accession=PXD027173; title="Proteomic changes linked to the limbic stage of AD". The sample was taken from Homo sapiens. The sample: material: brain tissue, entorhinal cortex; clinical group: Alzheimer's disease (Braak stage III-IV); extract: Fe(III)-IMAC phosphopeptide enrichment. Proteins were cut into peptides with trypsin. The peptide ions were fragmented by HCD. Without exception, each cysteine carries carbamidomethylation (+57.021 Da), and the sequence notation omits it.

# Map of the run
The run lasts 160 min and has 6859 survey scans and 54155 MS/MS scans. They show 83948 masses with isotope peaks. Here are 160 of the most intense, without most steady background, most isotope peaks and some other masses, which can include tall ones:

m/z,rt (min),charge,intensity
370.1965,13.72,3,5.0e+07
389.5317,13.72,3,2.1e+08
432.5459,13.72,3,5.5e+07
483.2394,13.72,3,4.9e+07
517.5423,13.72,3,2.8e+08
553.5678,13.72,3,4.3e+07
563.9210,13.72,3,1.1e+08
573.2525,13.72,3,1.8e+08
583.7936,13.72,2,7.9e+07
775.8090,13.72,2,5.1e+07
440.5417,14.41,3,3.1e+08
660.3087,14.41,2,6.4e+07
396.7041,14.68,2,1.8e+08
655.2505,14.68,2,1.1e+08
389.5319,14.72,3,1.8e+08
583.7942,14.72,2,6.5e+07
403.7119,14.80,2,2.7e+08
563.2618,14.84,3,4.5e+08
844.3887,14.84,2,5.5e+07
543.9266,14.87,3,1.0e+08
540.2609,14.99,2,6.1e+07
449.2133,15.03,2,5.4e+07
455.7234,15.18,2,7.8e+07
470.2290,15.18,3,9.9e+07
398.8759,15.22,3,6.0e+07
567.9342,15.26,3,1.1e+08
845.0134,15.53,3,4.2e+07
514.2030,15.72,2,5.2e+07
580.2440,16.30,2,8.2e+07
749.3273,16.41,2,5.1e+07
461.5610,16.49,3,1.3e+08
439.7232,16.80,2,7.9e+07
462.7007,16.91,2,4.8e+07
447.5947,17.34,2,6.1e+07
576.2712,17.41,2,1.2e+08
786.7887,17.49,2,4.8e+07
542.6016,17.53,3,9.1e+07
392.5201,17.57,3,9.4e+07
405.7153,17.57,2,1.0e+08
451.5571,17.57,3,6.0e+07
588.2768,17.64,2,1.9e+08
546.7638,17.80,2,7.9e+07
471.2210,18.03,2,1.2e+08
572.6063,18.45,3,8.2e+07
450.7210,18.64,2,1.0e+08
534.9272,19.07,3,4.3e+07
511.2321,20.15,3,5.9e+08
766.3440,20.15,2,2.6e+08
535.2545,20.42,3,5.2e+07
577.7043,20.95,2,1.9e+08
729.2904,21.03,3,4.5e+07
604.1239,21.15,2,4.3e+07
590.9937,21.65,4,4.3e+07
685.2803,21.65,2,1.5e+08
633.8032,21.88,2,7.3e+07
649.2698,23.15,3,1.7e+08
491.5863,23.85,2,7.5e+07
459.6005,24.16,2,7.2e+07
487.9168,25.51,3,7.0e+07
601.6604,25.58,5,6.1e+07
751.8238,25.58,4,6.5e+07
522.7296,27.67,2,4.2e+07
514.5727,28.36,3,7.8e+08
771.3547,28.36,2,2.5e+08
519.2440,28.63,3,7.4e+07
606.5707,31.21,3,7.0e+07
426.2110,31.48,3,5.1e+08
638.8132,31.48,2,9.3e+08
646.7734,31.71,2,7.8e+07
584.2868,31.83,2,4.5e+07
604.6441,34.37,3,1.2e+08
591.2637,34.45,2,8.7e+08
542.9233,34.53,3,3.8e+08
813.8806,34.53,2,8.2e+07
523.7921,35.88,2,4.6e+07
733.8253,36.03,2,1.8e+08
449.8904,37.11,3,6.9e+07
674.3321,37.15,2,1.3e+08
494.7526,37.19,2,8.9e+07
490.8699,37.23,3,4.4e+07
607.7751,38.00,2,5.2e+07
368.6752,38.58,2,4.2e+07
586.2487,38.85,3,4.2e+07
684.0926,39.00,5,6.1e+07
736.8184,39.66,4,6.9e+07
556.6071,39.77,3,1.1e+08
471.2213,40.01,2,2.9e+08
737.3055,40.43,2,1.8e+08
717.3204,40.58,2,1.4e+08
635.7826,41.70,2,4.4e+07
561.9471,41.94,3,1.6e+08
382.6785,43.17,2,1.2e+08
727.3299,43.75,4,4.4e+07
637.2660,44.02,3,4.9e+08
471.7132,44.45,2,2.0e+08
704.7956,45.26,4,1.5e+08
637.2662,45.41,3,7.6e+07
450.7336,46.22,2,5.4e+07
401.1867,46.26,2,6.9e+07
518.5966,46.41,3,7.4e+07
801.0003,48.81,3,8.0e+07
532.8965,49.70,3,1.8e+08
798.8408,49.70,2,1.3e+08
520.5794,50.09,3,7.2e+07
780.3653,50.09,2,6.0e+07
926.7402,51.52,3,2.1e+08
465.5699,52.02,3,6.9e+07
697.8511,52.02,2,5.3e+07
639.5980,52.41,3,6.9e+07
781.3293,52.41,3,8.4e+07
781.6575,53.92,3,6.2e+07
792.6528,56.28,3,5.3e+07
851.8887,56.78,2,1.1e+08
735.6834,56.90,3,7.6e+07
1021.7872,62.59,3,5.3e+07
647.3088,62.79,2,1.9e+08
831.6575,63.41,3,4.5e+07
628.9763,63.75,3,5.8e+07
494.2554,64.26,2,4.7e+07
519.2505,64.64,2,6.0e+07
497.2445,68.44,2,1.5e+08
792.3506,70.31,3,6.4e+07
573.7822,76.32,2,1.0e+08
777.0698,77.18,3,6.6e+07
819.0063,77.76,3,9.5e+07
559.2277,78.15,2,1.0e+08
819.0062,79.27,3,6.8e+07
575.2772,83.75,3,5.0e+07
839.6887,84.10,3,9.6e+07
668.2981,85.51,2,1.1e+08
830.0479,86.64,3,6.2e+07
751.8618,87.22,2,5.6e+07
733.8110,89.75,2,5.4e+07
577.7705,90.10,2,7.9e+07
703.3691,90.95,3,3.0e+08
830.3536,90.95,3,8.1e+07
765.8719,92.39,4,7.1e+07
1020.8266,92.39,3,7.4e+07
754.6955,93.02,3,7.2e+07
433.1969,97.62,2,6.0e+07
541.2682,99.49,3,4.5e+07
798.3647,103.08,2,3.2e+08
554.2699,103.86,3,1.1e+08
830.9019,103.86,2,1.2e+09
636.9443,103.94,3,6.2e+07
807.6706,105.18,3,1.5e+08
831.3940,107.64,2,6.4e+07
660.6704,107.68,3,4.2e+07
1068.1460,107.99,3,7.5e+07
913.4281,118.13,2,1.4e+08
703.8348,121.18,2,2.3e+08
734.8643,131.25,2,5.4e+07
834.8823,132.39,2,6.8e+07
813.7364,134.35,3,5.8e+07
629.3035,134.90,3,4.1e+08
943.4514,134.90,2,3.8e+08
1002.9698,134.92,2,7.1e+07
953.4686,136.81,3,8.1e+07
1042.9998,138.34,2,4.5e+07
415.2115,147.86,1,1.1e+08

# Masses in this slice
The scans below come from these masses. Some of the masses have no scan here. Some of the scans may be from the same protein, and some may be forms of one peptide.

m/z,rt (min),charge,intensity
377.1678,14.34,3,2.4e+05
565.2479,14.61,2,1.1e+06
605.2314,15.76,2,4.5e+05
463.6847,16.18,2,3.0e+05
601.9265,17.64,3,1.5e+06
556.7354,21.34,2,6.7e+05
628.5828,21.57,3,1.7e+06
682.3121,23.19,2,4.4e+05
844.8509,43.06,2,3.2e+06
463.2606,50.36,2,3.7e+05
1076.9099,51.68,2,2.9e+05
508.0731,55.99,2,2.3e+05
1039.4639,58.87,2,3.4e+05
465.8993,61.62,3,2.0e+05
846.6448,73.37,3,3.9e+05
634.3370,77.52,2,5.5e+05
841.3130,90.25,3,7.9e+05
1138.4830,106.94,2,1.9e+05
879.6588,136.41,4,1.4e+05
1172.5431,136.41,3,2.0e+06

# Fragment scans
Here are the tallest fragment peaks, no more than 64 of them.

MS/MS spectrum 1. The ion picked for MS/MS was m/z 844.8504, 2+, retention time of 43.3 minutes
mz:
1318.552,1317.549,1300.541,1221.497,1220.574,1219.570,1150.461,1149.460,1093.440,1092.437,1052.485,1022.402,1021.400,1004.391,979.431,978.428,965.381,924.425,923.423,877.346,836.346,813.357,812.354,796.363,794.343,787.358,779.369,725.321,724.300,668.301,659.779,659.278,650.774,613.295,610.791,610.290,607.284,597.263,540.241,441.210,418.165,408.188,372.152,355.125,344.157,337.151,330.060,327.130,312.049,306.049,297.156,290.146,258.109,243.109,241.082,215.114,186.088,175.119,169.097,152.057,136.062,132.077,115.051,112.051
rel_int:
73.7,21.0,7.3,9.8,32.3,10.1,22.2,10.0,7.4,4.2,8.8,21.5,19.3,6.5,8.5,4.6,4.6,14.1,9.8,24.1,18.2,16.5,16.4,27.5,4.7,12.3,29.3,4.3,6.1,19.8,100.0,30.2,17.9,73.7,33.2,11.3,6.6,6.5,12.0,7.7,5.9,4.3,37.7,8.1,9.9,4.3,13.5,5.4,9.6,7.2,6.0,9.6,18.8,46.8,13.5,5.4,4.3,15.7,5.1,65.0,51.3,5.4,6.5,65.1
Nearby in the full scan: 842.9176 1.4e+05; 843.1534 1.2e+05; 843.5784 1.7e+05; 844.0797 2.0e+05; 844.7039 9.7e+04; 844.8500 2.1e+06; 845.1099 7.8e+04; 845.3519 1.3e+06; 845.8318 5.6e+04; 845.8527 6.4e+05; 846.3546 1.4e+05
Annotated peaks: 175.119 = y1+, 290.146 = y2+, 613.295 = y5+, 877.346 = y7+, 1021.400 = y9+, 1092.437 = y10+, 1149.460 = y11+, 1317.549 = y13+, 659.278 = y13++, 115.051 = b2+, 243.109 = b3+, 372.152 = b4+, 540.241 = b6+, 597.263 = b7+, 668.301 = b8+, 725.321 = b9+, 812.354 = b10+, 779.369 = y7-H3PO4+, 923.423 = y9-H3PO4+, 1219.570 = y13-H3PO4+, 610.290 = y13-H3PO4++, 355.125 = b4-NH3+, 794.343 = b10-H2O+, 978.428 = b12-H3PO4+, 215.114 = a3+, 344.157 = a4+, 169.097 = int. PA, 186.088 = int. GQ, 258.109 = int. QE, 297.156 = int. PAGA, 441.210 = int. PAGAGS, 813.357 = b10+ 13C, 1022.402 = y9+ 13C
First choice: GGQEPAGAGSPS[Phospho]PPEDR
Certainty: confident, 99%
Close rivals: nothing close
From: Isoform 2 of Protocadherin-1 (PCDH1, Q08174-2)

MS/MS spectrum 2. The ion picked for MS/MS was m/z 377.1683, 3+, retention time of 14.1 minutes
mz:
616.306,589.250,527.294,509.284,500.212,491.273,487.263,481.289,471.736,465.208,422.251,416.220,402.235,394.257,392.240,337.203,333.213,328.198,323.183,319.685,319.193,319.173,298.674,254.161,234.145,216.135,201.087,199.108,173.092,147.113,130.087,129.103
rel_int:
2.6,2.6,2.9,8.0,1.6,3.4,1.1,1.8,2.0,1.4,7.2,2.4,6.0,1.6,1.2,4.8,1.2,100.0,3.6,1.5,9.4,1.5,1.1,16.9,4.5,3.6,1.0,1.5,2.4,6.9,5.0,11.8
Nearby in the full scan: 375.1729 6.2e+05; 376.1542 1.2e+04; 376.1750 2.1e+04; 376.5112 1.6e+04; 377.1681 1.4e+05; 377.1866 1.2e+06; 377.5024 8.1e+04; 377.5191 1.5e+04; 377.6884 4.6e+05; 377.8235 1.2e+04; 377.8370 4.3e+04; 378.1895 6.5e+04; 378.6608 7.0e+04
Annotated peaks: 319.173 = y3+, 465.208 = y8++, 201.087 = b2+, 416.220 = b4+, 487.263 = y5-H3PO4+, 616.306 = y6-H3PO4+, 173.092 = a2+
First choice: AESKES[Phospho]VGSR
Certainty: possible, 45%
Close rivals: AES[Phospho]KESVGSR, possible, 40%; other, unlikely, 15%
From: Microtubule-associated protein 1S (MAP1S, Q66K74)

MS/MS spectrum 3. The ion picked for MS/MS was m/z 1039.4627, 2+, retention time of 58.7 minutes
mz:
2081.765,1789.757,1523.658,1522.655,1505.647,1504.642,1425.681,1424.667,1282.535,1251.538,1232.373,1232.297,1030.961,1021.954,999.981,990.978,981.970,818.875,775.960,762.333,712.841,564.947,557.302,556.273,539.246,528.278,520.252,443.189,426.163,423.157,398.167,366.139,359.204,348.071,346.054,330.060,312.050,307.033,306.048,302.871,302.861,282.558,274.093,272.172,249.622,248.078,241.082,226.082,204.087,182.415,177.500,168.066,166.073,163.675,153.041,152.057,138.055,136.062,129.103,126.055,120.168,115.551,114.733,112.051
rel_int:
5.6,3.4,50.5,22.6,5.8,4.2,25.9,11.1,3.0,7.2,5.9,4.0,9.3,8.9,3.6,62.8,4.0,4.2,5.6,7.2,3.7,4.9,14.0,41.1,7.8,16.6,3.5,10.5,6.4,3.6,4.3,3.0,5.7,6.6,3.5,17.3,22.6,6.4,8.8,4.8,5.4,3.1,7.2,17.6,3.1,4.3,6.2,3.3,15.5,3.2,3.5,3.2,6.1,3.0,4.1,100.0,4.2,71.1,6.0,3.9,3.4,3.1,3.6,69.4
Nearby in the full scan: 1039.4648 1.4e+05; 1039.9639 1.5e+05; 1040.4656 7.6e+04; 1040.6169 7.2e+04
Annotated peaks: 272.172 = y2+, 359.204 = y3+, 557.302 = y5+, 1251.538 = y13+, 1522.655 = y16+, 443.189 = b5+, 556.273 = b6+, 1424.667 = y16-H3PO4+, 1504.642 = y16-H2O+, 712.841 = y16-H3PO4++, 426.163 = b5-NH3+, 539.246 = b6-NH3+, 528.278 = a6+, 1030.961 = precursor-NH3++, 1505.647 = y16-H2O+ 13C
First choice: PSSGNIPSSPTASGGGS[Phospho]PTSPR
Certainty: likely, 65%
Close rivals: PSSGNIPSSPTAS[Phospho]GGGSPTSPR, unlikely, 20%; other, unlikely, 15%
From: Bridging integrator 2 (BIN2, Q9UBW5)

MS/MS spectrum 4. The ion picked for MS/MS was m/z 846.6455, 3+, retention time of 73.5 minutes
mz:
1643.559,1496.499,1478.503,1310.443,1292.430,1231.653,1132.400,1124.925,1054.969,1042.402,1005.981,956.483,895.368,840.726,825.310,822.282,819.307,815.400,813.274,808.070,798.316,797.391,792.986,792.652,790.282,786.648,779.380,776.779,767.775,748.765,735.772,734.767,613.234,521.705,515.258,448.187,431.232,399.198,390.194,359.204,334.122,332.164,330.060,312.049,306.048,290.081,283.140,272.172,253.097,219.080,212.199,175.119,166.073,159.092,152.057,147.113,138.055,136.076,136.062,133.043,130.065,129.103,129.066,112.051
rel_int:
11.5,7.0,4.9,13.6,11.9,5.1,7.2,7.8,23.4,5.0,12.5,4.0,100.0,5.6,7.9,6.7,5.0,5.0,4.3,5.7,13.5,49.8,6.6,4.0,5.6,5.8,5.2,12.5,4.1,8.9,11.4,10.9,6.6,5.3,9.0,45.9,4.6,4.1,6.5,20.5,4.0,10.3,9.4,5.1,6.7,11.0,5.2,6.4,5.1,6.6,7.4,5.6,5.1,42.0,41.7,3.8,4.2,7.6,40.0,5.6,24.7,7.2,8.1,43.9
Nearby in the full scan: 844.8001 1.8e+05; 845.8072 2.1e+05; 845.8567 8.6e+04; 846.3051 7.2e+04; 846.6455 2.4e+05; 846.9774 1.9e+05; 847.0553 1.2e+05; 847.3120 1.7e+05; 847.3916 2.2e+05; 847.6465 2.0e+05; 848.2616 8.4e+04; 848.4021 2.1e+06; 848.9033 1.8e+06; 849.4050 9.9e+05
Annotated peaks: 175.119 = y1+, 359.204 = y3+, 613.234 = y5+, 798.316 = y7+, 895.368 = y8+, 448.187 = y8++, 1042.402 = y9+, 521.705 = y9++, 1124.925 = y19++, 290.081 = b2+, 1310.443 = b11+, 748.765 = b12++, 1643.559 = b13+, 822.282 = b13++, 515.258 = y5-H3PO4+, 797.391 = y8-H3PO4+, 399.198 = y8-H3PO4++, 1132.400 = b10-H2O+, 1292.430 = b11-H2O+, 1478.503 = b12-H2O+, 813.274 = b13-H2O++, 825.310 = precursor-CH4SO+++, 283.140 = int. PGQ, 334.122 = int. WM[Oxidation], 133.043 = Imm-C(cam), 159.092 = Imm-W
First choice: ECSEFGHSDTCWM[Oxidation]PGQSS[Phospho]PSR
Certainty: likely, 65%
Close rivals: ECSEFGHSDTCWM[Oxidation]PGQS[Phospho]SPSR, unlikely, 25%
From: Isoform 2 of Protocadherin-1 (PCDH1, Q08174-2)

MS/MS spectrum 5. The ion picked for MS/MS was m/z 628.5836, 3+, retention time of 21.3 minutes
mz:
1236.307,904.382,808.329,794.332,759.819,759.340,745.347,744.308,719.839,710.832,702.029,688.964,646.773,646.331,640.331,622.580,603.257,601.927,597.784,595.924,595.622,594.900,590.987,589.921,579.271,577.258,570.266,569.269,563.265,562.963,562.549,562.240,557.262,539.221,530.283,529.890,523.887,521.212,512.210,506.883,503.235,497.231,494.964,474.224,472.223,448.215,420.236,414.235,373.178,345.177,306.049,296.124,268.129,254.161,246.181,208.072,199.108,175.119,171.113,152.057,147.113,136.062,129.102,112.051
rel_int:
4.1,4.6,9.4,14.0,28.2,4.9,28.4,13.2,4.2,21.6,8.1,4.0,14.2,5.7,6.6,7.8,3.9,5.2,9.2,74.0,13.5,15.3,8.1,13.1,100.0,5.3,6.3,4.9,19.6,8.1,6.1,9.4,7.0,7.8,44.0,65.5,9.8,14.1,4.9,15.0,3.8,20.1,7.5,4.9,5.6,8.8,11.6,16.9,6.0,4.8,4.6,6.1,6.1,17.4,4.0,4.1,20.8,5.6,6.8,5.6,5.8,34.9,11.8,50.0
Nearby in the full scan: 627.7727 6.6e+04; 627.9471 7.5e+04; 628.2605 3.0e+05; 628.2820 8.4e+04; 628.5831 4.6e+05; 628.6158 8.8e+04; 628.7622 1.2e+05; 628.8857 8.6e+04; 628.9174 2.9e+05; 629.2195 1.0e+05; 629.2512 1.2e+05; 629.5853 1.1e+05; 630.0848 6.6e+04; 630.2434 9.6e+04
Annotated peaks: 175.119 = y1+, 448.215 = y4+, 577.258 = y5+, 745.347 = y7+, 373.178 = y7++, 603.257 = y10++, 646.773 = y11++, 759.819 = y13++, 506.883 = y13+++, 562.549 = y14+++, 594.900 = y15+++, 199.108 = b2+, 597.784 = y11-H3PO4++, 710.832 = y13-H3PO4++, 794.332 = y14-H3PO4++, 268.129 = b3-H3PO4+, 521.212 = b9-H3PO4++, 171.113 = a2+, 595.924 = precursor-H3PO4+++, 622.580 = precursor-H2O+++
First choice: TPS[Phospho]PESHRS[Phospho]PAEGSER
Certainty: possible, 55%
Close rivals: TPS[Phospho]PES[Phospho]HRSPAEGSER, possible, 40%
From: Microtubule-associated protein 1S (MAP1S, Q66K74)

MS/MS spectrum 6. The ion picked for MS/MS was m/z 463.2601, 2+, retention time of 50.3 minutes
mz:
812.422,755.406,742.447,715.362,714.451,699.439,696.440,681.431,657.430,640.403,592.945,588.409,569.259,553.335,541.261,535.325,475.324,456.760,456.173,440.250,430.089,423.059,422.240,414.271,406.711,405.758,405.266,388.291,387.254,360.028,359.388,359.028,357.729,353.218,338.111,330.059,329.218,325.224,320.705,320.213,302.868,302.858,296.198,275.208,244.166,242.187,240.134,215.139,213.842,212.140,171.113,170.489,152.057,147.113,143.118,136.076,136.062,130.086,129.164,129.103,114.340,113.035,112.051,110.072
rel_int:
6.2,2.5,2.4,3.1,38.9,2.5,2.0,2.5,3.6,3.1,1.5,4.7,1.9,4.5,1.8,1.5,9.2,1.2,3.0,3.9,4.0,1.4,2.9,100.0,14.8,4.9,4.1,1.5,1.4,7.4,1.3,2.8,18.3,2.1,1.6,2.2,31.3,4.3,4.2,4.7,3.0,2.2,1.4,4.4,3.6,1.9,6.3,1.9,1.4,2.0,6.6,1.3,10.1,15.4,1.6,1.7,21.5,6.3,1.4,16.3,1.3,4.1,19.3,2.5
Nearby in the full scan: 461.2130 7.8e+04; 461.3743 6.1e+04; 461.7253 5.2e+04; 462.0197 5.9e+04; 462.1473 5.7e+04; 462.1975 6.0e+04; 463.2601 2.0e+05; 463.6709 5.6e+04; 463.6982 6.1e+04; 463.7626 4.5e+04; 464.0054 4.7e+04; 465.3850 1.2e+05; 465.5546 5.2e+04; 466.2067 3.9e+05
Annotated peaks: 147.113 = y1+, 275.208 = y2+, 388.291 = y3+, 475.324 = y4+, 588.409 = y5+, 755.406 = y6+, 812.422 = y7+, 171.113 = b2+, 338.111 = b3+, 129.103 = y1-H2O+, 130.086 = y1-NH3+, 657.430 = y6-H3PO4+, 329.218 = y6-H3PO4++, 714.451 = y7-H3PO4+, 357.729 = y7-H3PO4++, 240.134 = b3-H3PO4+, 353.218 = b4-H3PO4+, 440.250 = b5-H3PO4+, 553.335 = b6-H3PO4+, 681.431 = b7-H3PO4+, 143.118 = a2+, 414.271 = precursor-H3PO4++, 242.187 = int. LK
First choice: LGS[Phospho]LSLKK
Certainty: confident, 99%
Close rivals: nothing close
From: Ras-specific guanine nucleotide-releasing factor 2 (RASGRF2, O14827) (or a close relative)

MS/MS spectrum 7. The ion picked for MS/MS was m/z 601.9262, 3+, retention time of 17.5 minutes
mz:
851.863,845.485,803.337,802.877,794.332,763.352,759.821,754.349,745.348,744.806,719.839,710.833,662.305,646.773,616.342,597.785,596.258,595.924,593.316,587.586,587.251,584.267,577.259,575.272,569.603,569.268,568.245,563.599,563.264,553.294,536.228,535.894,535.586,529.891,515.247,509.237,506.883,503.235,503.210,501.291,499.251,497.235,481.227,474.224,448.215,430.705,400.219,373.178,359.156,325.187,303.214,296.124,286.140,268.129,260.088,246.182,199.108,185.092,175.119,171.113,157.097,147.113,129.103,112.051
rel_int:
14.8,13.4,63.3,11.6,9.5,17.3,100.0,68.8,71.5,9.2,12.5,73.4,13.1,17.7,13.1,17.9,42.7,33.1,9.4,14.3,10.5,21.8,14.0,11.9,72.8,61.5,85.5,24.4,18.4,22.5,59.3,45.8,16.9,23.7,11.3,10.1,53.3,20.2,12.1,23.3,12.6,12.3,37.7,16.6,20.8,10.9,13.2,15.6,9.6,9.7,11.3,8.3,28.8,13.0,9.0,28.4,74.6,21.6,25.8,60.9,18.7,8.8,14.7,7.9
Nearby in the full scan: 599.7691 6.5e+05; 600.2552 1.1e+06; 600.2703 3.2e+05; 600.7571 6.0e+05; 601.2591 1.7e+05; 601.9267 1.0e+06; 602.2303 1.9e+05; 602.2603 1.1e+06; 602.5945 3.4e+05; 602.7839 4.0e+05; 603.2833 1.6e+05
Annotated peaks: 175.119 = y1+, 448.215 = y4+, 577.259 = y5+, 745.348 = y7+, 373.178 = y7++, 646.773 = y11++, 759.821 = y13++, 506.883 = y13+++, 803.337 = y14++, 535.894 = y14+++, 851.863 = y15++, 568.245 = y15+++, 199.108 = b2+, 286.140 = b3+, 597.785 = y11-H3PO4++, 662.305 = y12-H3PO4++, 710.833 = y13-H3PO4++, 754.349 = y14-H3PO4++, 794.332 = y14-H2O++, 802.877 = y15-H3PO4++, 268.129 = b3-H2O+, 481.227 = b9-H3PO4++, 171.113 = a2+, 569.268 = precursor-H3PO4+++, 595.924 = precursor-H2O+++, 157.097 = int. PS-CO, 185.092 = int. PS, 536.228 = y14+++ 13C, 569.603 = precursor-H3PO4+++ 13C, 596.258 = precursor-H2O+++ 13C
First choice: TPSPES[Phospho]HRSPAEGSER
Certainty: possible, 60%
Close rivals: TPSPESHRS[Phospho]PAEGSER, possible, 40%
From: Microtubule-associated protein 1S (MAP1S, Q66K74)

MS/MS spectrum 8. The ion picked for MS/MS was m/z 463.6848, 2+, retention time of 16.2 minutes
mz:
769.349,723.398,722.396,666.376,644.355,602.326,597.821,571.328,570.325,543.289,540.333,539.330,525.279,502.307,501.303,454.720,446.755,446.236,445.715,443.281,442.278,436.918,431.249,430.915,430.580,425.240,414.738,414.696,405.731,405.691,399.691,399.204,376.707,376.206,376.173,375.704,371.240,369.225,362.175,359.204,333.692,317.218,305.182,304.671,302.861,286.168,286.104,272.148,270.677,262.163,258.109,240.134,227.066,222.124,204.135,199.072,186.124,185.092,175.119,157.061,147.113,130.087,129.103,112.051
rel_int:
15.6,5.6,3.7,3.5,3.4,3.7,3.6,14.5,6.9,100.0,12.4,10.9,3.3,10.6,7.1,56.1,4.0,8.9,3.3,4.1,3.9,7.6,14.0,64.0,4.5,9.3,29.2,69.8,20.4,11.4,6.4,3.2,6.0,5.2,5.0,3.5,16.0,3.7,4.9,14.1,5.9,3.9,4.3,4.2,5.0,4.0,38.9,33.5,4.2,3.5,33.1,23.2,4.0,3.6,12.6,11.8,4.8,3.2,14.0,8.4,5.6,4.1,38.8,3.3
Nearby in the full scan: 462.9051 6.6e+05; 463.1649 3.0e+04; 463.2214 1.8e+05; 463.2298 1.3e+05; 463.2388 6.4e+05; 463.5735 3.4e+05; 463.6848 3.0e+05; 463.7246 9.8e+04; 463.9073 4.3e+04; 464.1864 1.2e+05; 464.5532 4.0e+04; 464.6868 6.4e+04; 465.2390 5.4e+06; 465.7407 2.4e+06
Annotated peaks: 175.119 = y1+, 359.204 = y3+, 446.236 = y4+, 543.289 = y5+, 272.148 = y5++, 525.279 = y5-H2O+, 157.061 = b2-H3PO4+, 286.104 = b3-H3PO4+, 414.696 = precursor-H3PO4++
First choice: SS[Phospho]EPSPSR
Certainty: likely, 70%
Close rivals: S[Phospho]SEPSPSR, unlikely, 30%
From: Voltage-dependent calcium channel gamma-8 subunit (CACNG8, Q8WXS5)

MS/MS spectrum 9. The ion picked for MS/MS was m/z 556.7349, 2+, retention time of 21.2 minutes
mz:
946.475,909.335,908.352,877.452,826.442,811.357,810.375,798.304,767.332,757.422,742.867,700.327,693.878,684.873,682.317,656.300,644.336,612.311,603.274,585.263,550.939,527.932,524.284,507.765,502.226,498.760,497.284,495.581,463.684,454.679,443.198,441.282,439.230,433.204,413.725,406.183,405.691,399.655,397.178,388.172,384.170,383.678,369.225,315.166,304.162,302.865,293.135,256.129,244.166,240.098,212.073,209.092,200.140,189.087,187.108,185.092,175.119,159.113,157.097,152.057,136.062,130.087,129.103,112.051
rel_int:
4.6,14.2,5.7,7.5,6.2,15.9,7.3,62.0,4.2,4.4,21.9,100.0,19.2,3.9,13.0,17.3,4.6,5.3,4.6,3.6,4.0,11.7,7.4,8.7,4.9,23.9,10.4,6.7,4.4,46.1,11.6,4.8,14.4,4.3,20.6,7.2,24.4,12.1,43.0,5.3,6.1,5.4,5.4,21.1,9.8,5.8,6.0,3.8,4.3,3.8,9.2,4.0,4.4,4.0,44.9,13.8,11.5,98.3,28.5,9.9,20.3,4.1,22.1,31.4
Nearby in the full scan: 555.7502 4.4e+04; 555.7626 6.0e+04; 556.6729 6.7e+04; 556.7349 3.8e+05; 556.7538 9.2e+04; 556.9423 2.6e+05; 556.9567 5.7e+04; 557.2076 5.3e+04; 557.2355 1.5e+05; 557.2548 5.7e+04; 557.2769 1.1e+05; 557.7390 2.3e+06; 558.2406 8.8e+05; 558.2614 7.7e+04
Annotated peaks: 175.119 = y1+, 304.162 = y2+, 433.204 = y3+, 798.304 = y6+, 399.655 = y6++, 463.684 = y7++, 187.108 = b2+, 315.166 = b3+, 502.226 = y4-H3PO4+, 603.274 = y5-H3PO4+, 700.327 = y6-H3PO4+, 908.352 = y7-H2O+, 909.335 = y7-NH3+, 454.679 = y7-H2O++, 159.113 = a2+
First choice: SVQPTS[Phospho]EER
Certainty: probable, 90%
Close rivals: SVQPT[Phospho]SEER, unlikely, 5%
From: Septin-9 (SEPTIN9, Q9UHD8)

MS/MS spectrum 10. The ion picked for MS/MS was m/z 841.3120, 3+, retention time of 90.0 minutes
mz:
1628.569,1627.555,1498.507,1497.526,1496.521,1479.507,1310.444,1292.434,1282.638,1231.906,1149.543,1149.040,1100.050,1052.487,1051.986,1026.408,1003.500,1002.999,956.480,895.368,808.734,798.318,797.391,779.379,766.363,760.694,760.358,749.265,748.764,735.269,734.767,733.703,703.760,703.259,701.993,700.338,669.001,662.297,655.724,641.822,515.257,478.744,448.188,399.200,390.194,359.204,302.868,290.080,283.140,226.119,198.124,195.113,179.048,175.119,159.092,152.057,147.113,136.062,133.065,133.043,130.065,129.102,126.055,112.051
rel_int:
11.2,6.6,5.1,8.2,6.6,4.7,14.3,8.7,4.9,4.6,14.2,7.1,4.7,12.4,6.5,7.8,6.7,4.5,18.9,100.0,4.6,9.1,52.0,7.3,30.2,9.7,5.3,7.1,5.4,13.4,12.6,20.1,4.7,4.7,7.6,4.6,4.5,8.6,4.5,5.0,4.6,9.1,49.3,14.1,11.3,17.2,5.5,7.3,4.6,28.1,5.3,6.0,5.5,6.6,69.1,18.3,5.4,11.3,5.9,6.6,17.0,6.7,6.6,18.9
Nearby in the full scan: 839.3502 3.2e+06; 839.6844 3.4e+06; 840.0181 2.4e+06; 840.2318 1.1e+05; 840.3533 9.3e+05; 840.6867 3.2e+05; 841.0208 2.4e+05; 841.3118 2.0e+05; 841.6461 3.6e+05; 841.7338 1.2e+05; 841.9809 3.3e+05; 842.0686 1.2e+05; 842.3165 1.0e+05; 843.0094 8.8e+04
Annotated peaks: 175.119 = y1+, 359.204 = y3+, 798.318 = y7+, 895.368 = y8+, 448.188 = y8++, 1026.408 = y9+, 290.080 = b2+, 1310.444 = b11+, 655.724 = b11++, 1496.521 = b12+, 748.764 = b12++, 1627.555 = b13+, 515.257 = y5-H3PO4+, 700.338 = y7-H3PO4+, 797.391 = y8-H3PO4+, 399.200 = y8-H3PO4++, 1292.434 = b11-H2O+, 283.140 = int. PGQ, 133.043 = Imm-C(cam), 159.092 = Imm-W, 749.265 = b12++ 13C, 1497.526 = b12+ 13C, 1628.569 = b13+ 13C
First choice: ECSEFGHSDTCWMPGQSS[Phospho]PSR
Certainty: likely, 70%
Close rivals: ECSEFGHSDTCWMPGQS[Phospho]SPSR, unlikely, 20%
From: Isoform 2 of Protocadherin-1 (PCDH1, Q08174-2)

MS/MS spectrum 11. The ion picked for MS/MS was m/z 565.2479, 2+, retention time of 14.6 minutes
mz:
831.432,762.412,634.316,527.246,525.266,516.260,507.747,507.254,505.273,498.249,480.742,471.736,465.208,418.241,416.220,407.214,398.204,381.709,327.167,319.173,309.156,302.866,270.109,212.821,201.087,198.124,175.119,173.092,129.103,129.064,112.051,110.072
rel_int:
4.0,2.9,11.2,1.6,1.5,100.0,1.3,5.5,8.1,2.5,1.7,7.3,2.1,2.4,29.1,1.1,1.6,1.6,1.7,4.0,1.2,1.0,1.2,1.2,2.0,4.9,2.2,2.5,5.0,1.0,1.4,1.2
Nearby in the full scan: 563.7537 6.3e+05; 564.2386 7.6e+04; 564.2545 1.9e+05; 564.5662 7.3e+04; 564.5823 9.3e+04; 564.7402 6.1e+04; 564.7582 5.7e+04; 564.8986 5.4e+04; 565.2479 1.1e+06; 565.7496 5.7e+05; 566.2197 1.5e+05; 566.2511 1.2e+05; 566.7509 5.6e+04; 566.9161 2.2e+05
Annotated peaks: 175.119 = y1+, 319.173 = y3+, 418.241 = y4+, 505.273 = y5+, 634.316 = y6+, 762.412 = y7+, 381.709 = y7++, 465.208 = y8++, 201.087 = b2+, 831.432 = y8-H3PO4+, 416.220 = y8-H3PO4++, 480.742 = y9-H3PO4++, 270.109 = b3-H3PO4+, 398.204 = b4-H3PO4+, 527.246 = b5-H3PO4+, 173.092 = a2+, 516.260 = precursor-H3PO4++
First choice: AES[Phospho]KESVGSR
Certainty: confident, 99%
Close rivals: nothing close
From: Microtubule-associated protein 1S (MAP1S, Q66K74)

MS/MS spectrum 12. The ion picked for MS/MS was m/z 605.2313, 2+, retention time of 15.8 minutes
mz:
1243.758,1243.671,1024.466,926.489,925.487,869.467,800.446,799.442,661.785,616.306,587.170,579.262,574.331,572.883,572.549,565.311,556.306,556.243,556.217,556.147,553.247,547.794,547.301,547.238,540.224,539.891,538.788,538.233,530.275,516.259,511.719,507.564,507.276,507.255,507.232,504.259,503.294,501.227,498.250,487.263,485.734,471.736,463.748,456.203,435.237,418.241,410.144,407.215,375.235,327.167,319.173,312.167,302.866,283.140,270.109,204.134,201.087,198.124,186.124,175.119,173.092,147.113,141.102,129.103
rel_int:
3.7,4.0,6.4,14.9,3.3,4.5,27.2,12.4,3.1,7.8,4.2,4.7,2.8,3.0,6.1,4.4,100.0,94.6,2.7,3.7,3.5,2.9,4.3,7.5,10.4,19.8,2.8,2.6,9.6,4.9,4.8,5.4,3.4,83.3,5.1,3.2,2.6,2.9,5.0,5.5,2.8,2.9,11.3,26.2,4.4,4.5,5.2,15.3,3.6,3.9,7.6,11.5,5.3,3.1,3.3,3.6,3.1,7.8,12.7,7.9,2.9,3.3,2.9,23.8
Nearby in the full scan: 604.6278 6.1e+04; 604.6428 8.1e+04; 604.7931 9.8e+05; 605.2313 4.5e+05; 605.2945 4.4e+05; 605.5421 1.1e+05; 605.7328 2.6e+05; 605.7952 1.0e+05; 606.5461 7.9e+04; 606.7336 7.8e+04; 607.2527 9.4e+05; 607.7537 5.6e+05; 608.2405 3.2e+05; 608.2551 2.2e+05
Relative to scan 11, the neutral mass is about 79.97 Da heavier. Shared peaks include scan 11's b2+, y1+, y3+ and y4+.
Annotated peaks: 175.119 = y1+, 319.173 = y3+, 418.241 = y4+, 201.087 = b2+, 487.263 = y5-H3PO4+, 616.306 = y6-H3PO4+, 456.203 = y8-H3PO4++, 270.109 = b3-H3PO4+, 173.092 = a2+, 556.243 = precursor-H3PO4++
First choice: AES[Phospho]KES[Phospho]VGSR
Certainty: confident, 99%
Close rivals: nothing close
From: Microtubule-associated protein 1S (MAP1S, Q66K74)

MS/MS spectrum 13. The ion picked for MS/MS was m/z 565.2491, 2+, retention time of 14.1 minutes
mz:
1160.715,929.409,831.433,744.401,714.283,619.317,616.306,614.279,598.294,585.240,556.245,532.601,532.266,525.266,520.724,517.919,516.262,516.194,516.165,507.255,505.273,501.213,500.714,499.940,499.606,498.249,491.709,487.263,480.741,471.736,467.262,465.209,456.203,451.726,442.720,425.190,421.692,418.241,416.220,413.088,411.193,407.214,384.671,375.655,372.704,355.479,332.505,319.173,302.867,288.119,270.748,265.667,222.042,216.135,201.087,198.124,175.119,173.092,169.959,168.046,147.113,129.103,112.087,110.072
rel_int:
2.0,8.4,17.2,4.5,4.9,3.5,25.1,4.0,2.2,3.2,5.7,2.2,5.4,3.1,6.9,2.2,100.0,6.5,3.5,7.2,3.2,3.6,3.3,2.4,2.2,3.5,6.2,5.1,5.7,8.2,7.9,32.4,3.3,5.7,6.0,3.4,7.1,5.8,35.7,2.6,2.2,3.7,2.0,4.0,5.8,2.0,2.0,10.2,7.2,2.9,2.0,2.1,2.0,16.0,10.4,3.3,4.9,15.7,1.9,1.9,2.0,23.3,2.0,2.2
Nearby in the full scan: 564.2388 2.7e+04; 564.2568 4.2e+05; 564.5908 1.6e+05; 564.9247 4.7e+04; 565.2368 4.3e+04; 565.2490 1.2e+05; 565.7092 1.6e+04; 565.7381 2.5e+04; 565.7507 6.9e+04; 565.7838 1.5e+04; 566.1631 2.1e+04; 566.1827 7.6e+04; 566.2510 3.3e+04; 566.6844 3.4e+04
The same precursor as scan 11. A modification may sit on another residue here, which would move the fragments between the two sites. Shared peaks include scan 11's b2+, y1+, y3+, y4+ and y8++.
Annotated peaks: 175.119 = y1+, 319.173 = y3+, 418.241 = y4+, 585.240 = y5+, 714.283 = y6+, 421.692 = y7++, 929.409 = y8+, 465.209 = y8++, 201.087 = b2+, 288.119 = b3+, 487.263 = y5-H3PO4+, 616.306 = y6-H3PO4+, 744.401 = y7-H3PO4+, 372.704 = y7-H3PO4++, 831.433 = y8-H3PO4+, 456.203 = y8-H2O++, 480.741 = y9-H3PO4++, 520.724 = y9-H2O++, 614.279 = b6-H3PO4+, 173.092 = a2+, 516.262 = precursor-H3PO4++, 556.245 = precursor-H2O++, 198.124 = int. SK-H2O, 216.135 = int. SK, 112.087 = Imm-R-NH3
First choice: AESKES[Phospho]VGSR
Certainty: confident, 99%
Close rivals: nothing close
From: Microtubule-associated protein 1S (MAP1S, Q66K74)

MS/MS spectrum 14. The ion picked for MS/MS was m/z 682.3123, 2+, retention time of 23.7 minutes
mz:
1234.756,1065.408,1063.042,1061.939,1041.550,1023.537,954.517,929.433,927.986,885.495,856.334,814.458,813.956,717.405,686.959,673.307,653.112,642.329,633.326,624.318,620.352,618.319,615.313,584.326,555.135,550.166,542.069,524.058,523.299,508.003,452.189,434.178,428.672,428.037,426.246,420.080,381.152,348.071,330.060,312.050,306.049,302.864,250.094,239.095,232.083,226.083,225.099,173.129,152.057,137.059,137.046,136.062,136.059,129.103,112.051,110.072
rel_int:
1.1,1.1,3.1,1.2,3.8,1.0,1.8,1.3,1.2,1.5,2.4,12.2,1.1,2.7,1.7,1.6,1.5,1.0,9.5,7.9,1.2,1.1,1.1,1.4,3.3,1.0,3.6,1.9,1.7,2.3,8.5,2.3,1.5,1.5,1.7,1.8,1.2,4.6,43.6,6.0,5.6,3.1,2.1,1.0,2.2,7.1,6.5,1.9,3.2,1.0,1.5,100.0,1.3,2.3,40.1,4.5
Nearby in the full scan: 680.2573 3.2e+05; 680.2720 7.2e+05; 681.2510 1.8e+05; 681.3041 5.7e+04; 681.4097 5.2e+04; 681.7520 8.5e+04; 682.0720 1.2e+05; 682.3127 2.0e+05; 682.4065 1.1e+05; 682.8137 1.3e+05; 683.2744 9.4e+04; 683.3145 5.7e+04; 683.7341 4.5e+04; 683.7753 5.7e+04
Annotated peaks: 426.246 = y4+, 523.299 = y5+, 620.352 = y6+, 717.405 = y7+, 814.458 = y8+, 885.495 = y9+, 225.099 = b2+, 550.166 = b5+, 954.517 = y10-H3PO4+, 1041.550 = y11-H3PO4+, 381.152 = b4-H3PO4+, 452.189 = b5-H3PO4+, 633.326 = precursor-H3PO4++, 673.307 = precursor-H2O++, 110.072 = Imm-H
First choice: HSSS[Phospho]APPPPPPGR
Certainty: likely, 80%
Close rivals: HSS[Phospho]SAPPPPPPGR, unlikely, 15%
From: WAS/WASL-interacting protein family member 2 (WIPF2, Q8TF74)

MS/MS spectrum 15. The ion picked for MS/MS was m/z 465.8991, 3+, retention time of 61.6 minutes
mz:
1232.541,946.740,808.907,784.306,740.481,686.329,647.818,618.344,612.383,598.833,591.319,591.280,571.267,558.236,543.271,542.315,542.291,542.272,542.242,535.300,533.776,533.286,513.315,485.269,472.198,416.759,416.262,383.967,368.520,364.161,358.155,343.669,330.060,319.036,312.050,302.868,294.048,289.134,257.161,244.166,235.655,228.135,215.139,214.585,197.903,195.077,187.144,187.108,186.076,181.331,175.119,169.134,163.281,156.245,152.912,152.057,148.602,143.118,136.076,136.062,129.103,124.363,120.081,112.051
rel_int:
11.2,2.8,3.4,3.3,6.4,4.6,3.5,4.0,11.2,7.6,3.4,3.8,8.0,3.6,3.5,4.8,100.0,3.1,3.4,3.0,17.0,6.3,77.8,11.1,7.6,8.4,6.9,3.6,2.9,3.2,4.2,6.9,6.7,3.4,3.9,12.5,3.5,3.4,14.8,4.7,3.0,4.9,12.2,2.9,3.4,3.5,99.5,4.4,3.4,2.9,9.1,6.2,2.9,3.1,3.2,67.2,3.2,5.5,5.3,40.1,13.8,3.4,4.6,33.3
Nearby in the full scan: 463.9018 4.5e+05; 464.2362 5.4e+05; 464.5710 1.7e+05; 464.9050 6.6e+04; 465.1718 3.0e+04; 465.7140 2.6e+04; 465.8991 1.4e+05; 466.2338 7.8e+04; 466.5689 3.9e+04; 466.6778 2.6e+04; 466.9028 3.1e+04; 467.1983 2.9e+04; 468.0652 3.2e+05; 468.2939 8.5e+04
Annotated peaks: 175.119 = y1+, 416.262 = y3+, 513.315 = y4+, 257.161 = y4++, 612.383 = y5+, 740.481 = y6+, 591.280 = y9++, 647.818 = y10++, 215.139 = b2+, 784.306 = b6+, 485.269 = y8-H3PO4++, 542.291 = y9-H3PO4++, 598.833 = y10-H3PO4++, 558.236 = b5-H3PO4+, 686.329 = b6-H3PO4+, 343.669 = b6-H3PO4++, 187.144 = a2+, 228.135 = int. LN, 289.134 = int. CK
First choice: TLNS[Phospho]CKVPQIR
Certainty: confident, 99%
Close rivals: nothing close
From: Ras-specific guanine nucleotide-releasing factor 2 (RASGRF2, O14827)

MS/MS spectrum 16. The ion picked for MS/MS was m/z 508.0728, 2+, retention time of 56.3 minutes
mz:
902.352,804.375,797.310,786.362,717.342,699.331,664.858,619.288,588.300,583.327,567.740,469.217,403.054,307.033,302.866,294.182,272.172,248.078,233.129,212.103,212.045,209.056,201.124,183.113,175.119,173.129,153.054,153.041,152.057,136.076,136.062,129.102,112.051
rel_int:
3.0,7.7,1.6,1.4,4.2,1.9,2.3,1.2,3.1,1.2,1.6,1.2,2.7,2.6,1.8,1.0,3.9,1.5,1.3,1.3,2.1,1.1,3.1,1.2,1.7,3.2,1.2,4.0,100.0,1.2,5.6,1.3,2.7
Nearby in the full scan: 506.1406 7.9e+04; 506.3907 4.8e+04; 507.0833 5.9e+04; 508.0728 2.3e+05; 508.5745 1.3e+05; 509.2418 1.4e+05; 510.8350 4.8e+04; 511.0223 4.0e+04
Annotated peaks: no assignments
First choice: unidentified

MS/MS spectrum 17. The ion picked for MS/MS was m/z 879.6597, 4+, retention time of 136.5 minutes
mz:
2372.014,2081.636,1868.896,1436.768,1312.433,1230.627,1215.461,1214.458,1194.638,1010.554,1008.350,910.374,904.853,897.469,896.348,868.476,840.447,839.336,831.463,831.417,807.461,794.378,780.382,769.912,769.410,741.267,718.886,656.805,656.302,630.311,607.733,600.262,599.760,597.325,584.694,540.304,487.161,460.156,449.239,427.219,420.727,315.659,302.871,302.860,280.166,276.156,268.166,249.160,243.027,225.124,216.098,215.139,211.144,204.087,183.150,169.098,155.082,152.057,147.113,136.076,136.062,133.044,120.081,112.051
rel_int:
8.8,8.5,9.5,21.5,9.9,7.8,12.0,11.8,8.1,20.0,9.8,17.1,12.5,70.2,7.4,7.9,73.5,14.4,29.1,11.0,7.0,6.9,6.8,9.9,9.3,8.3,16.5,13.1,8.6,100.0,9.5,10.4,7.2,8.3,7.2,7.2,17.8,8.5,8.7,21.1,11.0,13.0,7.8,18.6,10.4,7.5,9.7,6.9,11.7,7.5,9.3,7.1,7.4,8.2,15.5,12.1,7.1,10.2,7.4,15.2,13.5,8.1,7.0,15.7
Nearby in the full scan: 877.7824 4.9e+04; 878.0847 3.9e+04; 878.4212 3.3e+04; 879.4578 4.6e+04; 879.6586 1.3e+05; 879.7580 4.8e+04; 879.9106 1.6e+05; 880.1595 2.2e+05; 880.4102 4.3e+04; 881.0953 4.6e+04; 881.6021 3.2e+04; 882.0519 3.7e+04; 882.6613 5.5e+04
Annotated peaks: 147.113 = y1+, 276.156 = y2+, 630.311 = y6+, 315.659 = y6++, 840.447 = y8+, 420.727 = y8++, 897.469 = y9+, 449.239 = y9++, 1010.554 = y10+, 1436.768 = y14+, 718.886 = y14++, 769.410 = y15++, 1008.350 = b10+, 1312.433 = b13+, 487.161 = b5-H3PO4+, 839.336 = b9-H3PO4+, 910.374 = b10-H3PO4+, 1214.458 = b13-H3PO4+, 133.044 = a1+, 155.082 = int. GP, 169.098 = int. PA, 183.150 = int. PI-CO, 211.144 = int. PI, 216.098 = int. SQ, 268.166 = int. LGP, 427.219 = int. PSLE, 540.304 = int. PSLEL, 597.325 = int. PSLELG, 769.912 = y15++ 13C, 1215.461 = b13-H3PO4+ 13C
First choice: CGEAS[Phospho]PPSAACGSPASQLVATPSLELGPIPAGEEK
Certainty: probable, 85%
Close rivals: CGEASPPS[Phospho]AACGSPASQLVATPSLELGPIPAGEEK, unlikely, 5%
From: Microtubule-associated protein 1S (MAP1S, Q66K74)

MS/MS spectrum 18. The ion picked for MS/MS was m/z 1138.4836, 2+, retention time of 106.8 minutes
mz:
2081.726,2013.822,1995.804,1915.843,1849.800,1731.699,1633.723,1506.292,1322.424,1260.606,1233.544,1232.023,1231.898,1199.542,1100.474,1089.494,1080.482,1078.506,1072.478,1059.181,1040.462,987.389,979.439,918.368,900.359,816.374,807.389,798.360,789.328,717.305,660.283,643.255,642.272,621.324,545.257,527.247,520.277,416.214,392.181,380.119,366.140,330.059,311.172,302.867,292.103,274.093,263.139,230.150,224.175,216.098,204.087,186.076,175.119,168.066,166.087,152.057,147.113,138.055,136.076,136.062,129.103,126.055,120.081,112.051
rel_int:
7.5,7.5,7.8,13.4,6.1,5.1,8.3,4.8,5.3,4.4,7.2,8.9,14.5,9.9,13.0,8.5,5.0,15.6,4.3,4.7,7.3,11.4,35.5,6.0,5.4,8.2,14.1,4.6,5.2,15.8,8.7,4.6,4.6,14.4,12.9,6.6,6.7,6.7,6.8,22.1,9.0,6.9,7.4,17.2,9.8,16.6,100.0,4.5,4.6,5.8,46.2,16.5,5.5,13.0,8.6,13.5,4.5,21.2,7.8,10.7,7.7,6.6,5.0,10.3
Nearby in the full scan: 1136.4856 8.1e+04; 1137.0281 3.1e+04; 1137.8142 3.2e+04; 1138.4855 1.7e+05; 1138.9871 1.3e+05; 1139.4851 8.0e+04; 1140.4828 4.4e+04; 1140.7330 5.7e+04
Annotated peaks: 166.087 = y1+, 263.139 = y2+, 392.181 = y3+, 520.277 = y4+, 621.324 = y5+, 807.389 = y7+, 979.439 = y9+, 1078.506 = y10+, 1731.699 = y15+, 416.214 = b4+, 545.257 = b5+, 660.283 = b6+, 789.328 = b7+, 918.368 = b8+, 2013.822 = b18+, 1260.606 = y12-H3PO4+, 1633.723 = y15-H3PO4+, 1849.800 = y17-H3PO4+, 311.172 = b3-H2O+, 527.247 = b5-H2O+, 642.272 = b6-H2O+, 643.255 = b6-NH3+, 900.359 = b8-H2O+, 987.389 = b9-H3PO4+, 1100.474 = b10-H3PO4+, 1199.542 = b11-H3PO4+, 1915.843 = b18-H3PO4+, 1995.804 = b18-H2O+, 1089.494 = precursor-H3PO4++, 216.098 = int. SQ, 230.150 = int. TK, 120.081 = Imm-F
First choice: ISQSEDEES[Phospho]IVGDGETKEPF
Certainty: confident, 99%
Close rivals: nothing close
From: Stannin (SNN, O75324)

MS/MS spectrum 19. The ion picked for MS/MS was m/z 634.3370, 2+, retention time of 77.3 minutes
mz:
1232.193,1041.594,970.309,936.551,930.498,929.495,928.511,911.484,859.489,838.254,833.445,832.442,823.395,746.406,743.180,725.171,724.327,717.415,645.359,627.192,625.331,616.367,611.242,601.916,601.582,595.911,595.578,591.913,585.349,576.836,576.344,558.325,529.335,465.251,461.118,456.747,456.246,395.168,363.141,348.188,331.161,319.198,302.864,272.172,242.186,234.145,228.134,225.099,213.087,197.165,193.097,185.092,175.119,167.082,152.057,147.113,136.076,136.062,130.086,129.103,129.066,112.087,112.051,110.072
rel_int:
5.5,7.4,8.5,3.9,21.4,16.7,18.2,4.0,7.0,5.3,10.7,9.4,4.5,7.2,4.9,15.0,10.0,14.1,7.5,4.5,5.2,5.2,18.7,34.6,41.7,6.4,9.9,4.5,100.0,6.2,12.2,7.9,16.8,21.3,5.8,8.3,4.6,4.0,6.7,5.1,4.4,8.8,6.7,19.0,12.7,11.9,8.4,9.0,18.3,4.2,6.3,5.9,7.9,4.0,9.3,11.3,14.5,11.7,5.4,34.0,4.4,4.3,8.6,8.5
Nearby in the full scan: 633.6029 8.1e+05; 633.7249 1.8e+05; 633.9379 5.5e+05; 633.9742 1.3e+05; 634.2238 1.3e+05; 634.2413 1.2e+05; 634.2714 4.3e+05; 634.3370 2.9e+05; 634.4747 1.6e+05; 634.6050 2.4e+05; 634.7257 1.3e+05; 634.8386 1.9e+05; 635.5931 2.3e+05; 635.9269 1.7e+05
Annotated peaks: 147.113 = y1+, 234.145 = y2+, 348.188 = y3+, 558.325 = y5+, 645.359 = y6+, 746.406 = y7+, 859.489 = y8+, 242.186 = b2+, 129.103 = y1-H2O+, 130.086 = y1-NH3+, 331.161 = y3-NH3+, 928.511 = y9-H3PO4+, 1041.594 = y10-H3PO4+, 936.551 = b9-H3PO4+, 585.349 = precursor-H3PO4++, 625.331 = precursor-H2O++
First choice: KLS[Phospho]LTSPLNSK
Certainty: confident, 98%
Close rivals: nothing close
From: Ras-specific guanine nucleotide-releasing factor 2 (RASGRF2, O14827)

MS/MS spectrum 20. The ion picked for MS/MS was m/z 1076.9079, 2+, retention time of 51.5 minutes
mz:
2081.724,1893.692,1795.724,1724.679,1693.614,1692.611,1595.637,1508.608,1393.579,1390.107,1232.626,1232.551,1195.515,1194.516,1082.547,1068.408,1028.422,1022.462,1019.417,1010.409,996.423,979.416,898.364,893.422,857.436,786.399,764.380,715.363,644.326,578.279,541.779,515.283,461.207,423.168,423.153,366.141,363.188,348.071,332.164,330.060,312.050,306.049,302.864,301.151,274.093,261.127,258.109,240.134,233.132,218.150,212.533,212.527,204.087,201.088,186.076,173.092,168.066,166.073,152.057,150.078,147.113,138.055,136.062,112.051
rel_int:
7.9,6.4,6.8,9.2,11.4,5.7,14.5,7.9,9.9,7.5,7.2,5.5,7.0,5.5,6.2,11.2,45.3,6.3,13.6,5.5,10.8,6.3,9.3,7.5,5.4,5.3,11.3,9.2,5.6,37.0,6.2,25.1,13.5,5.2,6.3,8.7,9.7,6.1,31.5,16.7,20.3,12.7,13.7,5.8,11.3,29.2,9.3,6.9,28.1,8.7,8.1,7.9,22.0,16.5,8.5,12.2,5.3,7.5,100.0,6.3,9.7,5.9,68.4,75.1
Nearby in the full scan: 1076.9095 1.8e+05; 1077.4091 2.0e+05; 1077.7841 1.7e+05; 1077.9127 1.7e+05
Annotated peaks: 147.113 = y1+, 363.188 = y3+, 578.279 = y5+, 764.380 = y7+, 893.422 = y8+, 1022.462 = y9+, 1194.516 = y11+, 1692.611 = y15+, 261.127 = b2+, 332.164 = b3+, 461.207 = b4+, 233.132 = a2+, 1195.515 = y11+ 13C, 1693.614 = y15+ 13C
First choice: M[Oxidation]LAESDES[Phospho]GDEESVSQTDK
Certainty: likely, 80%
Close rivals: M[Oxidation]LAES[Phospho]DESGDEESVSQTDK, unlikely, 15%
From: Oxysterol-binding protein 1 (OSBP, P22059)

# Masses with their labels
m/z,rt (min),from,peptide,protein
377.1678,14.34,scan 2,AESKES[Phospho]VGSR (site uncertain),MAP1S
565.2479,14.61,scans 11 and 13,AES[Phospho]KESVGSR,MAP1S
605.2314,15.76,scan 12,AES[Phospho]KES[Phospho]VGSR,MAP1S
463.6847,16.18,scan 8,SS[Phospho]EPSPSR (site uncertain),CACNG8
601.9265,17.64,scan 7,TPSPES[Phospho]HRSPAEGSER (site uncertain),MAP1S
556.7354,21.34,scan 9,SVQPTS[Phospho]EER (site uncertain),SEPTIN9
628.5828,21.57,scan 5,TPS[Phospho]PESHRS[Phospho]PAEGSER (site uncertain),MAP1S
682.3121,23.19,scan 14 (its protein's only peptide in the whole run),HSSS[Phospho]APPPPPPGR (site uncertain),WIPF2 (rests on one peptide)
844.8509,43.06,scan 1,GGQEPAGAGSPS[Phospho]PPEDR,PCDH1
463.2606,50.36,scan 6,LGS[Phospho]LSLKK,RASGRF2 (or a close relative)
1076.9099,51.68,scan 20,M[Oxidation]LAESDES[Phospho]GDEESVSQTDK (site uncertain),OSBP
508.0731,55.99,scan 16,unassigned,-
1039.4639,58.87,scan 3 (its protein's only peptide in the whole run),PSSGNIPSSPTASGGGS[Phospho]PTSPR (site uncertain),BIN2 (rests on one peptide)
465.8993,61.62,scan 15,TLNS[Phospho]CKVPQIR,RASGRF2
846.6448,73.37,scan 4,ECSEFGHSDTCWM[Oxidation]PGQSS[Phospho]PSR (site uncertain),PCDH1
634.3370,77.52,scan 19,KLS[Phospho]LTSPLNSK,RASGRF2
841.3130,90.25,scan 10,ECSEFGHSDTCWMPGQSS[Phospho]PSR (site uncertain),PCDH1
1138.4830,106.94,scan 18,ISQSEDEES[Phospho]IVGDGETKEPF,SNN
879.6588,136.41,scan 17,CGEAS[Phospho]PPSAACGSPASQLVATPSLELGPIPAGEEK (site uncertain),MAP1S
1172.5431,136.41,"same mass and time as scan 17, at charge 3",CGEAS[Phospho]PPSAACGSPASQLVATPSLELGPIPAGEEK (site uncertain),MAP1S

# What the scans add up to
- Scans 1, 4 and 10: 2 peptides of Isoform 2 of Protocadherin-1 (PCDH1, Q08174-2). These scans cover residues 1123-1143 and 1162-1178 of its 1237 residues.
- Scans 2, 5, 7, 11, 12, 13 and 17: 3 peptides of Microtubule-associated protein 1S (MAP1S, Q66K74). These scans cover residues 470-479, 588-622 and 638-653 of its 1059 residues.
- Scans 6, 15 and 19: 3 peptides of Ras-specific guanine nucleotide-releasing factor 2 (RASGRF2, O14827). These scans cover residues 482-489, 630-640 and 744-754 of its 1237 residues. 1 of the peptides could also come from a close relative.